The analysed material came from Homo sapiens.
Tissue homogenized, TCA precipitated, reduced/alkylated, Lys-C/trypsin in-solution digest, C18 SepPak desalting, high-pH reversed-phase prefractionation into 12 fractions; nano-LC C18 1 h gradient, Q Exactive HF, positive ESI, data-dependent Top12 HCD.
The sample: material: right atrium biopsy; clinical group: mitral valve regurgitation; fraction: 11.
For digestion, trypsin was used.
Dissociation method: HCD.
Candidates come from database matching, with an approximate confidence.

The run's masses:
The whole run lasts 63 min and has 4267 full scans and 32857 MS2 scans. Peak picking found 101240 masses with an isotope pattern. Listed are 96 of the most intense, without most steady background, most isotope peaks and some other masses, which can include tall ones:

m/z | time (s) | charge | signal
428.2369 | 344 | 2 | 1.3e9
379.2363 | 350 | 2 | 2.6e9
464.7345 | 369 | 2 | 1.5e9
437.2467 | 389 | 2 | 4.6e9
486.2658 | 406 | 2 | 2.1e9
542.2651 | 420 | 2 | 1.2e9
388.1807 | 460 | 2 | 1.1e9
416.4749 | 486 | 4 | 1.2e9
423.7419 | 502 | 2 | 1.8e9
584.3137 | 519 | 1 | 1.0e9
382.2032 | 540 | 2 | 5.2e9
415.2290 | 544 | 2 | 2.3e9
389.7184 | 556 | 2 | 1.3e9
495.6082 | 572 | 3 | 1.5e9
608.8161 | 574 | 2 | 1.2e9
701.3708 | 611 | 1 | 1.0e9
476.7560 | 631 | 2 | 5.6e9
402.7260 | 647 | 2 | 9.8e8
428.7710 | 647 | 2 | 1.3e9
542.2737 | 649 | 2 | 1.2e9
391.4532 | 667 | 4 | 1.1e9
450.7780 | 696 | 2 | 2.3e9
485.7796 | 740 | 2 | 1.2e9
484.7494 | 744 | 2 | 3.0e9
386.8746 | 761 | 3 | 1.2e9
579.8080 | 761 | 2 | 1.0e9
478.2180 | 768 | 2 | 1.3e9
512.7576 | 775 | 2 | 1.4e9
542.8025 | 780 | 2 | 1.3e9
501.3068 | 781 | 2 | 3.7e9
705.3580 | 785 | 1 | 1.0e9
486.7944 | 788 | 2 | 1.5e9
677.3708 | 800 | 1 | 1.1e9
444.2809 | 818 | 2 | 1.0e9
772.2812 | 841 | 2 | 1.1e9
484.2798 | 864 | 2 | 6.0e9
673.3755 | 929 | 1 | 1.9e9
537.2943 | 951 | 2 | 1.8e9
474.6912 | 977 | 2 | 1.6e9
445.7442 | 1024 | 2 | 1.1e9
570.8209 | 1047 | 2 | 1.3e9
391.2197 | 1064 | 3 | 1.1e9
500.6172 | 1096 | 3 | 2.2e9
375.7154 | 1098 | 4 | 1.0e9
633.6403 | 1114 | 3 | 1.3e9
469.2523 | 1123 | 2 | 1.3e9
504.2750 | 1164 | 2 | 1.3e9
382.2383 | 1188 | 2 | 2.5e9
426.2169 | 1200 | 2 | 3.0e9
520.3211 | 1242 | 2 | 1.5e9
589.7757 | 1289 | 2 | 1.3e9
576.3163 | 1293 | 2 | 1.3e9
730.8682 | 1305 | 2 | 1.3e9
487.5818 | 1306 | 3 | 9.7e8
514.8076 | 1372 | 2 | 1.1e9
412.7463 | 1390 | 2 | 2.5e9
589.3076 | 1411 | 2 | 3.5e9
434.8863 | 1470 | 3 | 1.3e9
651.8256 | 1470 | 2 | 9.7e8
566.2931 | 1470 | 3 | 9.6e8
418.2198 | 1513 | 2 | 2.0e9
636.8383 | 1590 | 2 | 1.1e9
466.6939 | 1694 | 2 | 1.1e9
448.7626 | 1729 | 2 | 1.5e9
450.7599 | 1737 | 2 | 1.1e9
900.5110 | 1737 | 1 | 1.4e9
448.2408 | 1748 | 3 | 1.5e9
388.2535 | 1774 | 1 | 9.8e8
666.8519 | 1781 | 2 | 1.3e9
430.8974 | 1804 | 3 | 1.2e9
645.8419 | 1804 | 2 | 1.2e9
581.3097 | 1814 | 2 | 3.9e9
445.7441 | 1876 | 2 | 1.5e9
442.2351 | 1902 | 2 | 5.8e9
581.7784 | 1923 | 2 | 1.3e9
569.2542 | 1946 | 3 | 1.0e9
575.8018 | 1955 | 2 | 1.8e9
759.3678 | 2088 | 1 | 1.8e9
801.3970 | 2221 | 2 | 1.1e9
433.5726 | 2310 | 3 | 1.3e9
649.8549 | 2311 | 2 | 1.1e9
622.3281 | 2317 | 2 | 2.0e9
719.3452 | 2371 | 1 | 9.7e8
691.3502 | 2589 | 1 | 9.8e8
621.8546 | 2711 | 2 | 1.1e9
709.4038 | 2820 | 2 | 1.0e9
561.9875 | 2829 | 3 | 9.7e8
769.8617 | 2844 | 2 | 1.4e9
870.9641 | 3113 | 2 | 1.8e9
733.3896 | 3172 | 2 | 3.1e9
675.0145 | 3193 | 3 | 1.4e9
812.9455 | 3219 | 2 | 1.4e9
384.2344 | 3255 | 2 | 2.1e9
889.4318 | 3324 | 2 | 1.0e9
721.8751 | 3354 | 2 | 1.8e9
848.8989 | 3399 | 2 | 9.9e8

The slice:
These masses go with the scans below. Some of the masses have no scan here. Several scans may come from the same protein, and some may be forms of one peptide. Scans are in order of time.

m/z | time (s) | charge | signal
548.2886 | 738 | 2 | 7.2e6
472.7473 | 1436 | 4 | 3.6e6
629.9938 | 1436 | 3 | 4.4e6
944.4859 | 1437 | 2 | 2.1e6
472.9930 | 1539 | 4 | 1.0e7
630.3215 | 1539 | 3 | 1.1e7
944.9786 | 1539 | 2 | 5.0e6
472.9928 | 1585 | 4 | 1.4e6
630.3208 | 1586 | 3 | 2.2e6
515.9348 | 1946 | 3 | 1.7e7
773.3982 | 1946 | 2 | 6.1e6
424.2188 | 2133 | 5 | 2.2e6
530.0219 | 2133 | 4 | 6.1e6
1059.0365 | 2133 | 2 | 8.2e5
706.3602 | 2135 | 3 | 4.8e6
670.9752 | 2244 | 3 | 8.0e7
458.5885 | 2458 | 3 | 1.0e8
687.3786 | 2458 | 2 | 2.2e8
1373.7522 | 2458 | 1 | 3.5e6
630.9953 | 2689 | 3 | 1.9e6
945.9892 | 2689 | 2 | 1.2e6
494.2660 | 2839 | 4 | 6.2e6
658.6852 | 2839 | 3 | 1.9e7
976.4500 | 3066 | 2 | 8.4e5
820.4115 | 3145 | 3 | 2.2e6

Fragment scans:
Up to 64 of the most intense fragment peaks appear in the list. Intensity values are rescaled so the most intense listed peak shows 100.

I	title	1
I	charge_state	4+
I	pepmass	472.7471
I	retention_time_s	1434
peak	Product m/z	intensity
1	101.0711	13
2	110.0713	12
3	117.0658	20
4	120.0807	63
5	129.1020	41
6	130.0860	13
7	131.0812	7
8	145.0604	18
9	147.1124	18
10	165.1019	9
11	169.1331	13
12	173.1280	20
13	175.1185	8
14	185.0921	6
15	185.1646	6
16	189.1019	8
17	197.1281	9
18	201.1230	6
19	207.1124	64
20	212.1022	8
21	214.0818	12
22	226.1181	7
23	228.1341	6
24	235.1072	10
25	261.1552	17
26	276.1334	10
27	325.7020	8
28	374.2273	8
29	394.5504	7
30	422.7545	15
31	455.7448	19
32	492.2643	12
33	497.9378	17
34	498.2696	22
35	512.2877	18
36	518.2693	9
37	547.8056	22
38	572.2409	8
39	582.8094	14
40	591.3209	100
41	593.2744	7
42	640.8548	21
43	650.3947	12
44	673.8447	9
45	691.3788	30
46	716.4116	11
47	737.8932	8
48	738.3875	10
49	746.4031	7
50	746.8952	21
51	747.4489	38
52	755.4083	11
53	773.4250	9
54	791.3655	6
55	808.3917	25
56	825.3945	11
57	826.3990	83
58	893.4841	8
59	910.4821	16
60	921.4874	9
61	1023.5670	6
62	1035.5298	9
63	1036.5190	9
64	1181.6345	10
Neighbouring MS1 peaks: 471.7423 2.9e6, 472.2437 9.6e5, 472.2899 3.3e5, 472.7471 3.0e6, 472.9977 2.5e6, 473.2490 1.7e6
Labelled peaks:
y1 147.1124
y2 261.1552
y2 2+ 131.0812
y6 773.4250
y7 910.4821
y7 2+ 455.7448
y8 1023.5670
y8 2+ 512.2877
y9 2+ 547.8056
y10 1181.6345
y10 2+ 591.3209
y10 3+ 394.5504
y11 2+ 640.8548
y12 2+ 691.3788
y13 2+ 755.4083
b2 145.0604
y1-H2O 129.1020
y1-NH3 130.0860
y10-NH3 2+ 582.8094
y13-H2O 2+ 746.4031
y13-NH3 2+ 746.8952
b3-H2O 214.0818
a2 117.0658
int(TV-CO) 173.1280
int(TV) 201.1230
int(SF-CO) 207.1124
int(NL) 228.1341
int(SF) 235.1072
int(FQ) 276.1334
Q immonium 101.0711
H immonium 110.0713
F immonium 120.0807
Top hit: GSSFQTVSALHRENLNK, probability 0.99
From: Myosin-6 (MYH6, P13533) (or a close relative)

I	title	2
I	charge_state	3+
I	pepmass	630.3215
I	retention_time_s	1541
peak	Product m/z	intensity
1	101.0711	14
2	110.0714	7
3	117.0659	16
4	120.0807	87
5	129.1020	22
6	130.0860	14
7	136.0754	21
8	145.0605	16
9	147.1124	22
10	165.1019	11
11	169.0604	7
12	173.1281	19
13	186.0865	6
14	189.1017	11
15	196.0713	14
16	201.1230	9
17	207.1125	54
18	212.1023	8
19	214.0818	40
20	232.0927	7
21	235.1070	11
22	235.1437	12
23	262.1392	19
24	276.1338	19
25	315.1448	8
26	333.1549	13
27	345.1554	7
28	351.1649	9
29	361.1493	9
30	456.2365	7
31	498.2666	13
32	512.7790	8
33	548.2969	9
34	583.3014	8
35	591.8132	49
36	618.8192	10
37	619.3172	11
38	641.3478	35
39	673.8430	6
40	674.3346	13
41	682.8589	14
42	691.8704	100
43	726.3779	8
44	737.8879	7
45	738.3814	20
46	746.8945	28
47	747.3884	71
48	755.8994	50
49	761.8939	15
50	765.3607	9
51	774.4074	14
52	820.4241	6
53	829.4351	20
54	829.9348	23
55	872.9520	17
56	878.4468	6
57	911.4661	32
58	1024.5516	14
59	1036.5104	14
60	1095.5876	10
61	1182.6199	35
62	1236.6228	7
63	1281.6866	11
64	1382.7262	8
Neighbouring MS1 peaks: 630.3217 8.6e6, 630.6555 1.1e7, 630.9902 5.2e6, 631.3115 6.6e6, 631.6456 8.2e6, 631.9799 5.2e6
Relative to scan 1, the neutral mass is about 0.98 Da heavier. Shared peaks include scan 1's b2 and y1. Shifted by that mass, divided by the ion's charge: that scan's y2 to 262.1392, y6 to 774.4074, y7 to 911.4661, y7 2+ to 456.2365, y8 to 1024.5516.
Labelled peaks:
y1 147.1124
y2 262.1392
y6 774.4074
y7 911.4661
y7 2+ 456.2365
y8 1024.5516
y8 2+ 512.7790
y9 1095.5876
y9 2+ 548.2969
y10 1182.6199
y10 2+ 591.8132
y11 1281.6866
y11 2+ 641.3478
y12 1382.7262
y12 2+ 691.8704
y13 2+ 755.8994
y14 2+ 829.4351
y15 2+ 872.9520
b2 145.0605
b3 232.0927
y1-H2O 129.1020
y1-NH3 130.0860
y10-NH3 2+ 583.3014
y12-H2O 2+ 682.8589
y13-H2O 2+ 746.8945
y13-NH3 2+ 747.3884
y14-H2O 2+ 820.4241
b3-H2O 214.0818
b4-H2O 361.1493
a2 117.0659
int(TV-CO) 173.1281
int(TV) 201.1230
int(SF-CO) 207.1125
int(SF) 235.1070
int(FQ) 276.1338
Q immonium 101.0711
H immonium 110.0714
F immonium 120.0807
y14 2+ M+1 829.9348
Top hit: GSSFQTVSALHRENLN(deam)K, probability 0.98
From: Myosin-6 (MYH6, P13533) (or a close relative)

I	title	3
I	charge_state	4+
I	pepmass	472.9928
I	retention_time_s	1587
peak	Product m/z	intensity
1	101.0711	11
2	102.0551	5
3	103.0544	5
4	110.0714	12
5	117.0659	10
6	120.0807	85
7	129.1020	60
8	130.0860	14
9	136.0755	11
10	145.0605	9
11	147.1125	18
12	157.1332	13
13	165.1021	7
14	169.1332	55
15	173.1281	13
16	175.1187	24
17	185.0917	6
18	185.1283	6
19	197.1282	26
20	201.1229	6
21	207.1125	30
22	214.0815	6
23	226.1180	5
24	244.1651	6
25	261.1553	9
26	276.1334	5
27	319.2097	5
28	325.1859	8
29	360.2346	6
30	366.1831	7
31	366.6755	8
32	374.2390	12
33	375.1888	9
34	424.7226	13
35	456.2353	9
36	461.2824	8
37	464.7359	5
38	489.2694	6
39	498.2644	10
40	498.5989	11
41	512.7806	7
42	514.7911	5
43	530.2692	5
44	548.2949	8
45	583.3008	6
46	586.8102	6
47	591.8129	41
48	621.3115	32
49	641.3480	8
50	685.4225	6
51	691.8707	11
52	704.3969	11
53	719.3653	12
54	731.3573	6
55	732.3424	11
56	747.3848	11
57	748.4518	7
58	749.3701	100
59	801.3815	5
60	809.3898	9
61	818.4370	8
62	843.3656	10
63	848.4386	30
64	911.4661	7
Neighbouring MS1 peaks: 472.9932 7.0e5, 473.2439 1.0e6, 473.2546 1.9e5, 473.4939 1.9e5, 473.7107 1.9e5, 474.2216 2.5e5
The same neutral mass as scan 2, at another charge. A modification may sit on another residue here, which would move the fragments between the two sites. The peaks in common include scan 2's y1, y7, y7 2+, y8 2+, y9 2+, y10 2+, y11 2+ and y12 2+.
Labelled peaks:
y1 147.1125
y2 261.1553
y3 374.2390
y4 489.2694
y7 911.4661
y7 2+ 456.2353
y8 2+ 512.7806
y9 2+ 548.2949
y10 2+ 591.8129
y11 2+ 641.3480
y12 2+ 691.8707
b2 145.0605
y1-H2O 129.1020
y1-NH3 130.0860
y10-NH3 2+ 583.3008
y13-NH3 2+ 747.3848
b3-H2O 214.0815
a2 117.0659
int(AL-CO) 157.1332
int(TV-CO) 173.1281
int(AL) 185.1283
int(TV) 201.1229
int(FQ) 276.1334
Q immonium 101.0711
E immonium 102.0551
H immonium 110.0714
F immonium 120.0807
Top hit: GSSFQTVSALHREN(deam)LNK, probability 0.95
From: Myosin-6 (MYH6, P13533) (or a close relative)

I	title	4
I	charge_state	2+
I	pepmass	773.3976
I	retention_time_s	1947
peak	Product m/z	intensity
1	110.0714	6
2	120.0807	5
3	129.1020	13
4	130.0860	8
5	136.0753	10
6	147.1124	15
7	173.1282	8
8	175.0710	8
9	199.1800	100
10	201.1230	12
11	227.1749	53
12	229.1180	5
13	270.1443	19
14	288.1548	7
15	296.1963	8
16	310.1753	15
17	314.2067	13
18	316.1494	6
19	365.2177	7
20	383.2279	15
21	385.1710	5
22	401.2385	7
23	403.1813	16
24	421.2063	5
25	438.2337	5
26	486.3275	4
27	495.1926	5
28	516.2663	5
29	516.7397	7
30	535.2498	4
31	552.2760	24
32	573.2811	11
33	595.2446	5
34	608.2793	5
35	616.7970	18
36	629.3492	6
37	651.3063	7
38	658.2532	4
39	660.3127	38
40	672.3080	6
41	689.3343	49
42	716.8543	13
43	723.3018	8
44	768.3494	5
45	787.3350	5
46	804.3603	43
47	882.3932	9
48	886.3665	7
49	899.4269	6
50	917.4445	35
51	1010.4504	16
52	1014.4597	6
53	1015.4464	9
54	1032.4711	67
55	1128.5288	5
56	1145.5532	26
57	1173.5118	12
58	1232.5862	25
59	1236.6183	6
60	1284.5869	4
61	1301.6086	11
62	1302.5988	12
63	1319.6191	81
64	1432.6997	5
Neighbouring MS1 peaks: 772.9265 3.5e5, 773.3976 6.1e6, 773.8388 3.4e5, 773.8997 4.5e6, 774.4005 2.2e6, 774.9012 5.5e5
Labelled peaks:
y1 147.1124
y2 310.1753
y3 438.2337
y4 552.2760
y5 689.3343
y6 804.3603
y7 917.4445
y8 1032.4711
y8 2+ 516.7397
y9 1145.5532
y9 2+ 573.2811
y10 1232.5862
y10 2+ 616.7970
y11 1319.6191
y11 2+ 660.3127
y12 1432.6997
y12 2+ 716.8543
b2 227.1749
b3 314.2067
b4 401.2385
b6 629.3492
b11 1236.6183
y1-H2O 129.1020
y1-NH3 130.0860
y3-NH3 421.2063
y4-NH3 535.2498
y5-NH3 672.3080
y6-NH3 787.3350
y7-H2O 899.4269
y8-H2O 1014.4597
y8-NH3 1015.4464
y9-NH3 1128.5288
y10-NH3 2+ 608.2793
y11-H2O 1301.6086
y11-NH3 1302.5988
y11-H2O 2+ 651.3063
b3-H2O 296.1963
b4-H2O 383.2279
a2 199.1800
int(LS-CO) 173.1282
int(SS) 175.0710
int(LS) 201.1230
int(LD) 229.1180
int(LSS-H2O) 270.1443
int(LSS) 288.1548
int(SLD) 316.1494
int(SSLD) 403.1813
int(DHNQ) 495.1926
H immonium 110.0714
Y immonium 136.0753
Top hit: LLSSLDIDHNQYK, probability 0.99
From: Myosin-6 (MYH6, P13533) (or a close relative)

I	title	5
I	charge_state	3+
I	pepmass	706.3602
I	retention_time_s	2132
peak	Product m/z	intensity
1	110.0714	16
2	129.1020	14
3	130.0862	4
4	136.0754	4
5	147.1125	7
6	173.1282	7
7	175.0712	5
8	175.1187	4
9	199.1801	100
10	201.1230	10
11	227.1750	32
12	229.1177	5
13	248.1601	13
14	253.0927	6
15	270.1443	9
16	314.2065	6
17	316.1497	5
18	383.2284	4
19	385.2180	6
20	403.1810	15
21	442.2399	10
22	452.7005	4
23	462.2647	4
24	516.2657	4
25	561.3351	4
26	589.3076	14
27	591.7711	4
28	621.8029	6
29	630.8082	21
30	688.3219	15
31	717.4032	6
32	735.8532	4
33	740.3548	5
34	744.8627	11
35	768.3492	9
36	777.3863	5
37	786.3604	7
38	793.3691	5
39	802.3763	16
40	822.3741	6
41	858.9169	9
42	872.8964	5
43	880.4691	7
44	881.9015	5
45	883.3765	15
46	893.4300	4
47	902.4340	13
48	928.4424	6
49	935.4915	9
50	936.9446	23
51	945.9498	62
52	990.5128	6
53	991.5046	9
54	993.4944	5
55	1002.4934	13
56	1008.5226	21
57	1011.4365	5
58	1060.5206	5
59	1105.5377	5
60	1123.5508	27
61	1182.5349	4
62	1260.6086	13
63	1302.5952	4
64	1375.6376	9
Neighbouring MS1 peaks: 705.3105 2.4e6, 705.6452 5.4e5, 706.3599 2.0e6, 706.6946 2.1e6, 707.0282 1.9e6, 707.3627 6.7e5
Compared with scan 4, the neutral mass is about 571.28 Da heavier. Shared peaks include scan 4's b2, b3 and y1. Moved by the same mass, divided by the ion's charge: scan 4's y4 to 1123.5508 (y9 here), y5 to 1260.6086 (y10 here), y6 to 1375.6376 (y11 here), y8 2+ to 802.3763 (y13 2+ here), y9 2+ to 858.9169 (y14 2+ here).
Labelled peaks:
y1 147.1125
y2 248.1601
y3 385.2180
y4 442.2399
y5 589.3076
y6 717.4032
y7 880.4691
y8 1008.5226
y9 1123.5508
y10 1260.6086
y10 2+ 630.8082
y11 1375.6376
y11 2+ 688.3219
y12 2+ 744.8627
y13 2+ 802.3763
y14 2+ 858.9169
y15 2+ 902.4340
y16 2+ 945.9498
y17 2+ 1002.4934
b2 227.1750
b3 314.2065
y1-H2O 129.1020
y1-NH3 130.0862
y8-H2O 990.5128
y8-NH3 991.5046
y9-H2O 1105.5377
y10-H2O 2+ 621.8029
y12-H2O 2+ 735.8532
y13-H2O 2+ 793.3691
y15-H2O 2+ 893.4300
y16-H2O 2+ 936.9446
y17-H2O 2+ 993.4944
b4-H2O 383.2284
a2 199.1801
int(LS-CO) 173.1282
int(SS) 175.0712
int(LS) 201.1230
int(LD) 229.1177
int(DH) 253.0927
int(SLD) 316.1497
int(SSLD) 403.1810
H immonium 110.0714
Y immonium 136.0754
Top hit: LLSSLDIDHN(deam)QYKFGHTK, probability 0.99
From: Myosin-6 (MYH6, P13533) (or a close relative)

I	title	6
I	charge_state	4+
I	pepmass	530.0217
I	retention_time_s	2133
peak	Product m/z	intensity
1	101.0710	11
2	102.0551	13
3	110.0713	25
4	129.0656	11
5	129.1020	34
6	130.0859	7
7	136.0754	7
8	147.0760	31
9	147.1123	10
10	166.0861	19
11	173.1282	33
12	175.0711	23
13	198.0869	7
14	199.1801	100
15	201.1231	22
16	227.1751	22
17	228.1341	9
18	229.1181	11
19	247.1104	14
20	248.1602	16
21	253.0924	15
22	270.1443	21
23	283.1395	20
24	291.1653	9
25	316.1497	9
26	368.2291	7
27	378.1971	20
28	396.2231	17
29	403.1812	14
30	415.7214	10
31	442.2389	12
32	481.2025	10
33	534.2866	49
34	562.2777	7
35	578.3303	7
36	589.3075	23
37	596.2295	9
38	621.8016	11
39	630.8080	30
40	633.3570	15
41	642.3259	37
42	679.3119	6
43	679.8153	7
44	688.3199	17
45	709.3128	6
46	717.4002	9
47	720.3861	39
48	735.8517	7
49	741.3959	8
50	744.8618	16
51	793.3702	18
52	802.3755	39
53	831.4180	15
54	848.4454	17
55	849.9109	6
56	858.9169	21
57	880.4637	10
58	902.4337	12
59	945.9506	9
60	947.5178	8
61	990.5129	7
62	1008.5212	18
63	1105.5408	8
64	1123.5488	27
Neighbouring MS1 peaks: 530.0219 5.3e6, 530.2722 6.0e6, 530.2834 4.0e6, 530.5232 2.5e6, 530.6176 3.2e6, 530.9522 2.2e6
Same neutral mass as scan 5, at another charge and at about the same time. Recurring here: that scan's y9, y10 2+, y11 2+, y12 2+, y13 2+, y14 2+, y15 2+ and y16 2+.
Labelled peaks:
y1 147.1123
y2 248.1602
y4 442.2389
y5 589.3075
y6 717.4002
y7 880.4637
y8 1008.5212
y9 1123.5488
y9 2+ 562.2777
y10 2+ 630.8080
y11 2+ 688.3199
y12 2+ 744.8618
y13 2+ 802.3755
y14 2+ 858.9169
y15 2+ 902.4337
y16 2+ 945.9506
b2 227.1751
y1-H2O 129.1020
y1-NH3 130.0859
y8-H2O 990.5129
y9-H2O 1105.5408
y10-H2O 2+ 621.8016
y11-H2O 2+ 679.3119
y12-H2O 2+ 735.8517
y13-H2O 2+ 793.3702
y14-H2O 2+ 849.9109
a2 199.1801
int(SS-CO) 147.0760
int(LS-CO) 173.1282
int(SS) 175.0711
int(LS) 201.1231
int(LD) 229.1181
int(DH) 253.0924
int(SLD) 316.1497
int(SSLD) 403.1812
int(DIDH) 481.2025
Q immonium 101.0710
H immonium 110.0713
Y immonium 136.0754
y11-H2O 2+ M+1 679.8153
Top hit: LLSSLDIDHN(deam)QYKFGHTK, probability 0.95
From: Myosin-6 (MYH6, P13533) (or a close relative)

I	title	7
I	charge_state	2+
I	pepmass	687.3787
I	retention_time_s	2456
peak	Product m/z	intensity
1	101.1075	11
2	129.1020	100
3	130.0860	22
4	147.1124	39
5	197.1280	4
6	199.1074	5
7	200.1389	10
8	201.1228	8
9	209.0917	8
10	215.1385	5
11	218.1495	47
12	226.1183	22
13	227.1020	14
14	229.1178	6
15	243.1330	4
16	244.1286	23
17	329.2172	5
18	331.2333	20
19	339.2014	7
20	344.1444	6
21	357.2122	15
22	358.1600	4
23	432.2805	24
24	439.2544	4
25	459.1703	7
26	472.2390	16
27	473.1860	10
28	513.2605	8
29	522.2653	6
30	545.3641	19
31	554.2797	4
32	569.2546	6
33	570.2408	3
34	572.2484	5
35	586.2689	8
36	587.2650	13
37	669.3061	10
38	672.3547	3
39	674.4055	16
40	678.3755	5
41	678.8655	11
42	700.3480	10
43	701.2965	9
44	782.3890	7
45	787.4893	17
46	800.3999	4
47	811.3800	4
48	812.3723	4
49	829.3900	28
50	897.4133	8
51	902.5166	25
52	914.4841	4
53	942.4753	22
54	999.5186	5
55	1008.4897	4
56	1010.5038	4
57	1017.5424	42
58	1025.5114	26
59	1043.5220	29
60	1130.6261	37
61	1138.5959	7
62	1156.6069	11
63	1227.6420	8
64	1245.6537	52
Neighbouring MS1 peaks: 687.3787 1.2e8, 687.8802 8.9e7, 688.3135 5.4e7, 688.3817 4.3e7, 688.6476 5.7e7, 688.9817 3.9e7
Labelled peaks:
y1 147.1124
y2 218.1495
y3 331.2333
y4 432.2805
y5 545.3641
y6 674.4055
y7 787.4893
y8 902.5166
y9 1017.5424
y10 1130.6261
y11 1245.6537
b2 244.1286
b3 357.2122
b4 472.2390
b5 587.2650
b6 700.3480
b7 829.3900
b8 942.4753
b9 1043.5220
b9 2+ 522.2653
b10 1156.6069
b11 1227.6420
y1-H2O 129.1020
y1-NH3 130.0860
y2-H2O 200.1389
y2-NH3 201.1228
b2-H2O 226.1183
b2-NH3 227.1020
b3-H2O 339.2014
b5-H2O 569.2546
b5-NH3 570.2408
b7-H2O 811.3800
b7-NH3 812.3723
b9-H2O 1025.5114
b9-H2O 2+ 513.2605
b10-H2O 1138.5959
a1 101.1075
a3 329.2172
a6 672.3547
a8 914.4841
precursor-H2O 2+ 678.3755
precursor-NH3 2+ 678.8655
int(LT-H2O) 197.1280
int(LT) 215.1385
int(DI) 229.1178
int(LE) 243.1330
int(DID) 344.1444
int(DLE) 358.1600
int(DIDD) 459.1703
int(DDLE) 473.1860
Top hit: KDIDDLELTLAK, probability 0.99
From: Myosin-6 (MYH6, P13533) (or a close relative)

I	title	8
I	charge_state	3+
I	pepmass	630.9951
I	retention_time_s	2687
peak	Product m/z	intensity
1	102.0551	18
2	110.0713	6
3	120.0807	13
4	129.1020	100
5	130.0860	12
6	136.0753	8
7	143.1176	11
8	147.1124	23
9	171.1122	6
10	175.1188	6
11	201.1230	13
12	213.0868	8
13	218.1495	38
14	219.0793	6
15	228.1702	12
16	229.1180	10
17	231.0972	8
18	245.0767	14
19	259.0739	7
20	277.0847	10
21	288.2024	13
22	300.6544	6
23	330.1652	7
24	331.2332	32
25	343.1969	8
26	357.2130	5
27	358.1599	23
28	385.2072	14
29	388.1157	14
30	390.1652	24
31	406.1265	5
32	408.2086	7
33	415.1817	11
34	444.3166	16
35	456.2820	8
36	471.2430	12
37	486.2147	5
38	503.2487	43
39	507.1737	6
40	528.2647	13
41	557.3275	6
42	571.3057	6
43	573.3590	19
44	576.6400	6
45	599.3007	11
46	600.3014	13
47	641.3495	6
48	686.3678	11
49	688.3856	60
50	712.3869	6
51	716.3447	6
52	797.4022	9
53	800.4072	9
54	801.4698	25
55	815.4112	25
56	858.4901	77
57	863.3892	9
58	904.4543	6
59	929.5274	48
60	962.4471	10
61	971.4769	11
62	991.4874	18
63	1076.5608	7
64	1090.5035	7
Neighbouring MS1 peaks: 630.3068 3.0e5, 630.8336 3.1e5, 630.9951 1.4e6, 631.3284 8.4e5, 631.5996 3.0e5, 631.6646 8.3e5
Labelled peaks:
y1 147.1124
y2 218.1495
y3 331.2332
y4 444.3166
y5 573.3590
y6 688.3856
y7 801.4698
y8 858.4901
y9 929.5274
y10 1076.5608
b2 228.1702
b3 343.1969
b4 456.2820
b5 557.3275
b6 686.3678
b7 815.4112
b7 2+ 408.2086
b8 962.4471
b10 1090.5035
y1-H2O 129.1020
y1-NH3 130.0860
y2-NH3 201.1230
b7-H2O 797.4022
int(GL-CO) 143.1176
int(GL) 171.1122
int(TE-H2O) 213.0868
int(M(ox)A) 219.0793
int(N(deam)L) 229.1180
int(TE) 231.0972
int(DE) 245.0767
int(EM(ox)-H2O) 259.0739
int(EM(ox)) 277.0847
int(N(deam)LT) 330.1652
int(KN(deam)L) 357.2130
int(LDE) 358.1599
int(EEM(ox)-H2O) 388.1157
int(EEM(ox)) 406.1265
int(GLDE) 415.1817
int(LDEI) 471.2430
int(TEEM(ox)) 507.1737
E immonium 102.0551
Top hit: VKN(deam)LTEEM(ox)AGLDEIIAK, probability 0.99
From: Myosin-6 (MYH6, P13533) (or a close relative)

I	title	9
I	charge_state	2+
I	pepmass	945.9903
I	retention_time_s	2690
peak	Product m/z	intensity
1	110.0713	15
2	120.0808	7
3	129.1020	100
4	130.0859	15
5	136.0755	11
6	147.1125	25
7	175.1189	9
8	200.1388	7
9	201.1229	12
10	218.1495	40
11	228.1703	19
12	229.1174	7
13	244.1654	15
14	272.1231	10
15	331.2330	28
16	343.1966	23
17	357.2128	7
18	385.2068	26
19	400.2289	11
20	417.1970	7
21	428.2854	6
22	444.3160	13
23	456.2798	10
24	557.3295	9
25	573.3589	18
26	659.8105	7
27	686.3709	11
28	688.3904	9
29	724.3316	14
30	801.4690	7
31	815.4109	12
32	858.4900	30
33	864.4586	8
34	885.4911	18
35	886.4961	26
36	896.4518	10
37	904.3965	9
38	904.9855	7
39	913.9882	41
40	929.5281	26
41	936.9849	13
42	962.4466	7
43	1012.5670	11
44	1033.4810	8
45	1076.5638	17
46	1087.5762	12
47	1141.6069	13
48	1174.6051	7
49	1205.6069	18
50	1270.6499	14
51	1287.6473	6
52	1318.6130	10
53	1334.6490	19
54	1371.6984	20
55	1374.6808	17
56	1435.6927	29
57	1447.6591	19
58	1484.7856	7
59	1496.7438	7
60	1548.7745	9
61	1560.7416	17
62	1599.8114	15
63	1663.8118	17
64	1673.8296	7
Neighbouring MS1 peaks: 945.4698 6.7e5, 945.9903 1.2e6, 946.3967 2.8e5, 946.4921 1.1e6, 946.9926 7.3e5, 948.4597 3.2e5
Same neutral mass as scan 8, at another charge and at about the same time. The peaks in common include that scan's y3, y4, y5, y6, y7, y8, y9 and y10.
Labelled peaks:
y1 147.1125
y2 218.1495
y3 331.2330
y4 444.3160
y5 573.3589
y6 688.3904
y7 801.4690
y8 858.4900
y9 929.5281
y10 1076.5638
y11 1205.6069
y12 1334.6490
y13 1435.6927
y14 1548.7745
y15 1663.8118
y16 2+ 896.4518
b2 228.1703
b3 343.1966
b4 456.2798
b5 557.3295
b6 686.3709
b7 815.4109
b8 962.4466
b9 1033.4810
b12 1318.6130
b12 2+ 659.8105
b13 1447.6591
b13 2+ 724.3316
b14 1560.7416
b15 1673.8296
y1-H2O 129.1020
y1-NH3 130.0859
y2-H2O 200.1388
y2-NH3 201.1229
y10-CH4SO 1012.5670
y11-CH4SO 1141.6069
y12-CH4SO 1270.6499
y13-CH4SO 1371.6984
y14-CH4SO 1484.7856
y15-CH4SO 1599.8114
y16-CH4SO 2+ 864.4586
b14-CH4SO 1496.7438
a4 428.2854
precursor-CH4SO 2+ 913.9882
precursor-H2O 2+ 936.9849
int(N(deam)L) 229.1174
int(KN(deam)L) 357.2128
Top hit: VKN(deam)LTEEM(ox)AGLDEIIAK, probability 0.99
From: Myosin-6 (MYH6, P13533) (or a close relative)

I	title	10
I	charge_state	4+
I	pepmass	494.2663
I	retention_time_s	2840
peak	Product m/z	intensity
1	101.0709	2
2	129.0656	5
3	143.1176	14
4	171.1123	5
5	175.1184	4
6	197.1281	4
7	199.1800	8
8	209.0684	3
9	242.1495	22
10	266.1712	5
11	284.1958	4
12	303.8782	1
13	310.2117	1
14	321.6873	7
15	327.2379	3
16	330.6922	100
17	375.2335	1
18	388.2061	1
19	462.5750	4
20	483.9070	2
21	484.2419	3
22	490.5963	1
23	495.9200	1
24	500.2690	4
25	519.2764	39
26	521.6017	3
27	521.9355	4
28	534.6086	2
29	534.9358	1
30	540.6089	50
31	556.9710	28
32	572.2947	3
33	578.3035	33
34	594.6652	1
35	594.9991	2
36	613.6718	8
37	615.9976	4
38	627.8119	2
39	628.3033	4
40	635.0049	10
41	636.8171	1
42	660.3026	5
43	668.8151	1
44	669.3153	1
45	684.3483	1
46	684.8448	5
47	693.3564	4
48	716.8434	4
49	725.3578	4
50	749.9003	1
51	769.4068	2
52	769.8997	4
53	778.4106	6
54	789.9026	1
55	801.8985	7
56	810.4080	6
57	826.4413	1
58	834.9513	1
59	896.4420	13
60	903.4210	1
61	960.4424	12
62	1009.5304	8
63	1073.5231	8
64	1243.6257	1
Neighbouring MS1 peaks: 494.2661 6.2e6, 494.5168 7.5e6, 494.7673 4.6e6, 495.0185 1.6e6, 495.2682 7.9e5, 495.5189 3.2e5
Labelled peaks:
y1 175.1184
y3 375.2335
y4 2+ 266.1712
y5 2+ 330.6922
y6 2+ 388.2061
y10 2+ 668.8151
y11 2+ 725.3578
y11 3+ 483.9070
y12 3+ 521.6017
y13 2+ 810.4080
y13 3+ 540.6089
y14 3+ 578.3035
y15 3+ 615.9976
y16 3+ 635.0049
b2 129.0656
b3 242.1495
y5-H2O 2+ 321.6873
y10-CH4SO 2+ 636.8171
y10-NH3 2+ 660.3026
y11-CH4SO 2+ 693.3564
y11-NH3 2+ 716.8434
y13-CH4SO 2+ 778.4106
y13-NH3 2+ 801.8985
a2 101.0709
int(GL-CO) 143.1176
int(GL) 171.1123
int(GLL) 284.1958
y11 3+ M+1 484.2419
y12 3+ M+1 521.9355
y10 2+ M+1 669.3153
Top hit: AGLLGLLEEM(ox)RDERLSR, probability 0.99
From: Myosin-6 (MYH6, P13533) (or a close relative)

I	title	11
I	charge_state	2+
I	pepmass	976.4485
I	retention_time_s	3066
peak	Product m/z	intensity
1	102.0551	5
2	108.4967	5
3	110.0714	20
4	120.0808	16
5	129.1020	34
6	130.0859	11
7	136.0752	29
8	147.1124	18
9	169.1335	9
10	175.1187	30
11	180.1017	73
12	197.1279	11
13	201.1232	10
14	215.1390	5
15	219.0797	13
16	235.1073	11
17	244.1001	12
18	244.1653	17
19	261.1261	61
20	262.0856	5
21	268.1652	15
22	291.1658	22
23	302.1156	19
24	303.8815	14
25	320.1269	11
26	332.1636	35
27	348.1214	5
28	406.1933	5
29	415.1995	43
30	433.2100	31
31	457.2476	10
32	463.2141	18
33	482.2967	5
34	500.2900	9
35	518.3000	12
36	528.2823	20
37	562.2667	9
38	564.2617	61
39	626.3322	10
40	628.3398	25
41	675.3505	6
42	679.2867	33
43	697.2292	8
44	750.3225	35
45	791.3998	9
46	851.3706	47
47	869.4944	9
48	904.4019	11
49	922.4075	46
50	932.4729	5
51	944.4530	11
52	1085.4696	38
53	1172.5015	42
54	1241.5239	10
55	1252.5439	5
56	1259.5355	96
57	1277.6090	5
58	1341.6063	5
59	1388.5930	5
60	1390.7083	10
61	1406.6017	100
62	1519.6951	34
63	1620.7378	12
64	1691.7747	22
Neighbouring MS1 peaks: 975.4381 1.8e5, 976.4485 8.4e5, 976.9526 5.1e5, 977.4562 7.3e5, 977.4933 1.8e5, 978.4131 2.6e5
Labelled peaks:
y1 147.1124
y3 291.1658
y4 406.1933
y5 463.2141
y6 564.2617
y7 679.2867
y8 750.3225
y9 851.3706
y10 922.4075
y11 1085.4696
y12 1172.5015
y13 1259.5355
y14 1406.6017
y15 1519.6951
y16 1620.7378
y17 1691.7747
b2 261.1261
b3 332.1636
b4 433.2100
y1-H2O 129.1020
y1-NH3 130.0859
y10-H2O 904.4019
y13-H2O 1241.5239
y14-H2O 1388.5930
b2-CH4SO 197.1279
b3-CH4SO 268.1652
b4-H2O 415.1995
b5-CH4SO 482.2967
b5-H2O 528.2823
b6-H2O 675.3505
precursor-CH4SO 2+ 944.4530
int(TL) 215.1390
int(M(ox)A) 219.0797
int(FS) 235.1073
int(M(ox)AT-H2O) 302.1156
int(M(ox)AT) 320.1269
F immonium 120.0808
Y immonium 136.0752
Top hit: LM(ox)ATLFSSYATADTGDSGK, probability 0.99
From: Myosin-6 (MYH6, P13533)

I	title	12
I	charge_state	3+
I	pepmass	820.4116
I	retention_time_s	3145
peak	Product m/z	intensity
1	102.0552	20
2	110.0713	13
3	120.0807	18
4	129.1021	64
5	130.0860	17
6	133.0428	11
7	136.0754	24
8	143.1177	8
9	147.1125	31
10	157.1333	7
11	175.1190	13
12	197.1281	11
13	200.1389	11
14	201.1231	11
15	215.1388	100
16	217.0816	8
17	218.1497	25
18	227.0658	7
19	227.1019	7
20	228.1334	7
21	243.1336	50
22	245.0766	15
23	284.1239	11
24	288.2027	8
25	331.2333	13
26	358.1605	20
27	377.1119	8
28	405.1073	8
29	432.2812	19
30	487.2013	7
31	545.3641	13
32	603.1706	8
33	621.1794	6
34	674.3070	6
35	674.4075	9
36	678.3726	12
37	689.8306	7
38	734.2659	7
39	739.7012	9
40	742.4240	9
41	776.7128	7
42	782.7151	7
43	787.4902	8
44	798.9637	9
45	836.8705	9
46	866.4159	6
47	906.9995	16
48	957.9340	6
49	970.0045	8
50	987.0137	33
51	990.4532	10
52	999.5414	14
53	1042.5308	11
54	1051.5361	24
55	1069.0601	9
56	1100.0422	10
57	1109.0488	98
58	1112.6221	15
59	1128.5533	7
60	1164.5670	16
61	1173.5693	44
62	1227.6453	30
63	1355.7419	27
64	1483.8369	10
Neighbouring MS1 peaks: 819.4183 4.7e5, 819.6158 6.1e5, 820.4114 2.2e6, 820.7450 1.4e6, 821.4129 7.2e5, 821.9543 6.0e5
Labelled peaks:
y1 147.1125
y2 218.1497
y3 331.2333
y4 432.2812
y5 545.3641
y6 674.4075
y7 787.4902
y9 999.5414
y10 1112.6221
y11 1227.6453
y12 1355.7419
y12 2+ 678.3726
y13 1483.8369
y13 2+ 742.4240
y14 2+ 798.9637
y16 2+ 906.9995
y17 2+ 987.0137
y18 2+ 1051.5361
y19 2+ 1109.0488
y19 3+ 739.7012
y20 2+ 1173.5693
y20 3+ 782.7151
b2 243.1336
b3 358.1605
b4 487.2013
b6 734.2659
b11 2+ 674.3070
b14 2+ 836.8705
b16 2+ 957.9340
y1-H2O 129.1021
y1-NH3 130.0860
y2-H2O 200.1389
y2-NH3 201.1231
y18-H2O 2+ 1042.5308
y19-H2O 2+ 1100.0422
y20-H2O 2+ 1164.5670
a2 215.1388
int(SE) 217.0816
int(ED-H2O) 227.0658
int(ED) 245.0766
int(EC(cam)S) 377.1119
int(DEC(cam)) 405.1073
E immonium 102.0552
C(cam) immonium 133.0428
Top hit: LEDEC(cam)SELKKDIDD(-h2o)LELTLAK, probability 0.45; or LEDEC(cam)SELKKDID(-h2o)DLELTLAK, probability 0.45
From: Myosin-6 (MYH6, P13533) (or a close relative)

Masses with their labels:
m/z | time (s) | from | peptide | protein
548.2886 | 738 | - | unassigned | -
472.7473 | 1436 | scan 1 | GSSFQTVSALHRENLNK | MYH6 (or a close relative)
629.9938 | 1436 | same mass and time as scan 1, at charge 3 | GSSFQTVSALHRENLNK | MYH6 (or a close relative)
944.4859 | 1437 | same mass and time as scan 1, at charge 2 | GSSFQTVSALHRENLNK | MYH6 (or a close relative)
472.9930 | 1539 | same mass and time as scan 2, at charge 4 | GSSFQTVSALHRENLN(deam)K | MYH6 (or a close relative)
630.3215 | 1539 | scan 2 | GSSFQTVSALHRENLN(deam)K | MYH6 (or a close relative)
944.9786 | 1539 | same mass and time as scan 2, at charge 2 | GSSFQTVSALHRENLN(deam)K | MYH6 (or a close relative)
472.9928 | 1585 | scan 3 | GSSFQTVSALHREN(deam)LNK | MYH6 (or a close relative)
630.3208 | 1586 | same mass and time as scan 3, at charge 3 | GSSFQTVSALHREN(deam)LNK | MYH6 (or a close relative)
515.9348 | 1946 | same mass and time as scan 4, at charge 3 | LLSSLDIDHNQYK | MYH6 (or a close relative)
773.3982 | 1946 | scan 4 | LLSSLDIDHNQYK | MYH6 (or a close relative)
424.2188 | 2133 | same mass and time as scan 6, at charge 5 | LLSSLDIDHN(deam)QYKFGHTK | MYH6 (or a close relative)
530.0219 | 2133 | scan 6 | LLSSLDIDHN(deam)QYKFGHTK | MYH6 (or a close relative)
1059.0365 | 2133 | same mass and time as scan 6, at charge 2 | LLSSLDIDHN(deam)QYKFGHTK | MYH6 (or a close relative)
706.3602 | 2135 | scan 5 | LLSSLDIDHN(deam)QYKFGHTK | MYH6 (or a close relative)
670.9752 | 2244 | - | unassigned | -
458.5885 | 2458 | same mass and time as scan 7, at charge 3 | KDIDDLELTLAK | MYH6 (or a close relative)
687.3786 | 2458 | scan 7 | KDIDDLELTLAK | MYH6 (or a close relative)
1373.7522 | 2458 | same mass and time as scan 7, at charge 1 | KDIDDLELTLAK | MYH6 (or a close relative)
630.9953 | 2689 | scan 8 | VKN(deam)LTEEM(ox)AGLDEIIAK | MYH6 (or a close relative)
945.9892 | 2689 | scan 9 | VKN(deam)LTEEM(ox)AGLDEIIAK | MYH6 (or a close relative)
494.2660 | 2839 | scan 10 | AGLLGLLEEM(ox)RDERLSR | MYH6 (or a close relative)
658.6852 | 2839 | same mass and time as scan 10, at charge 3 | AGLLGLLEEM(ox)RDERLSR | MYH6 (or a close relative)
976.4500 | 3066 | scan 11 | LM(ox)ATLFSSYATADTGDSGK | MYH6
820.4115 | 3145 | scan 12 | LEDEC(cam)SELKKDIDD(-h2o)LELTLAK (site uncertain) | MYH6 (or a close relative)

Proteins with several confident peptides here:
- Scans 1, 2, 3, 4, 5, 6, 7, 8, 9, 10, 11 and 12: 8 peptides of Myosin-6 (MYH6, P13533). These scans cover residues 617-635, 643-659, 747-764, 769-785, 945-965 and 977-993 of its 1939 residues. 7 of the peptides could also come from a close relative.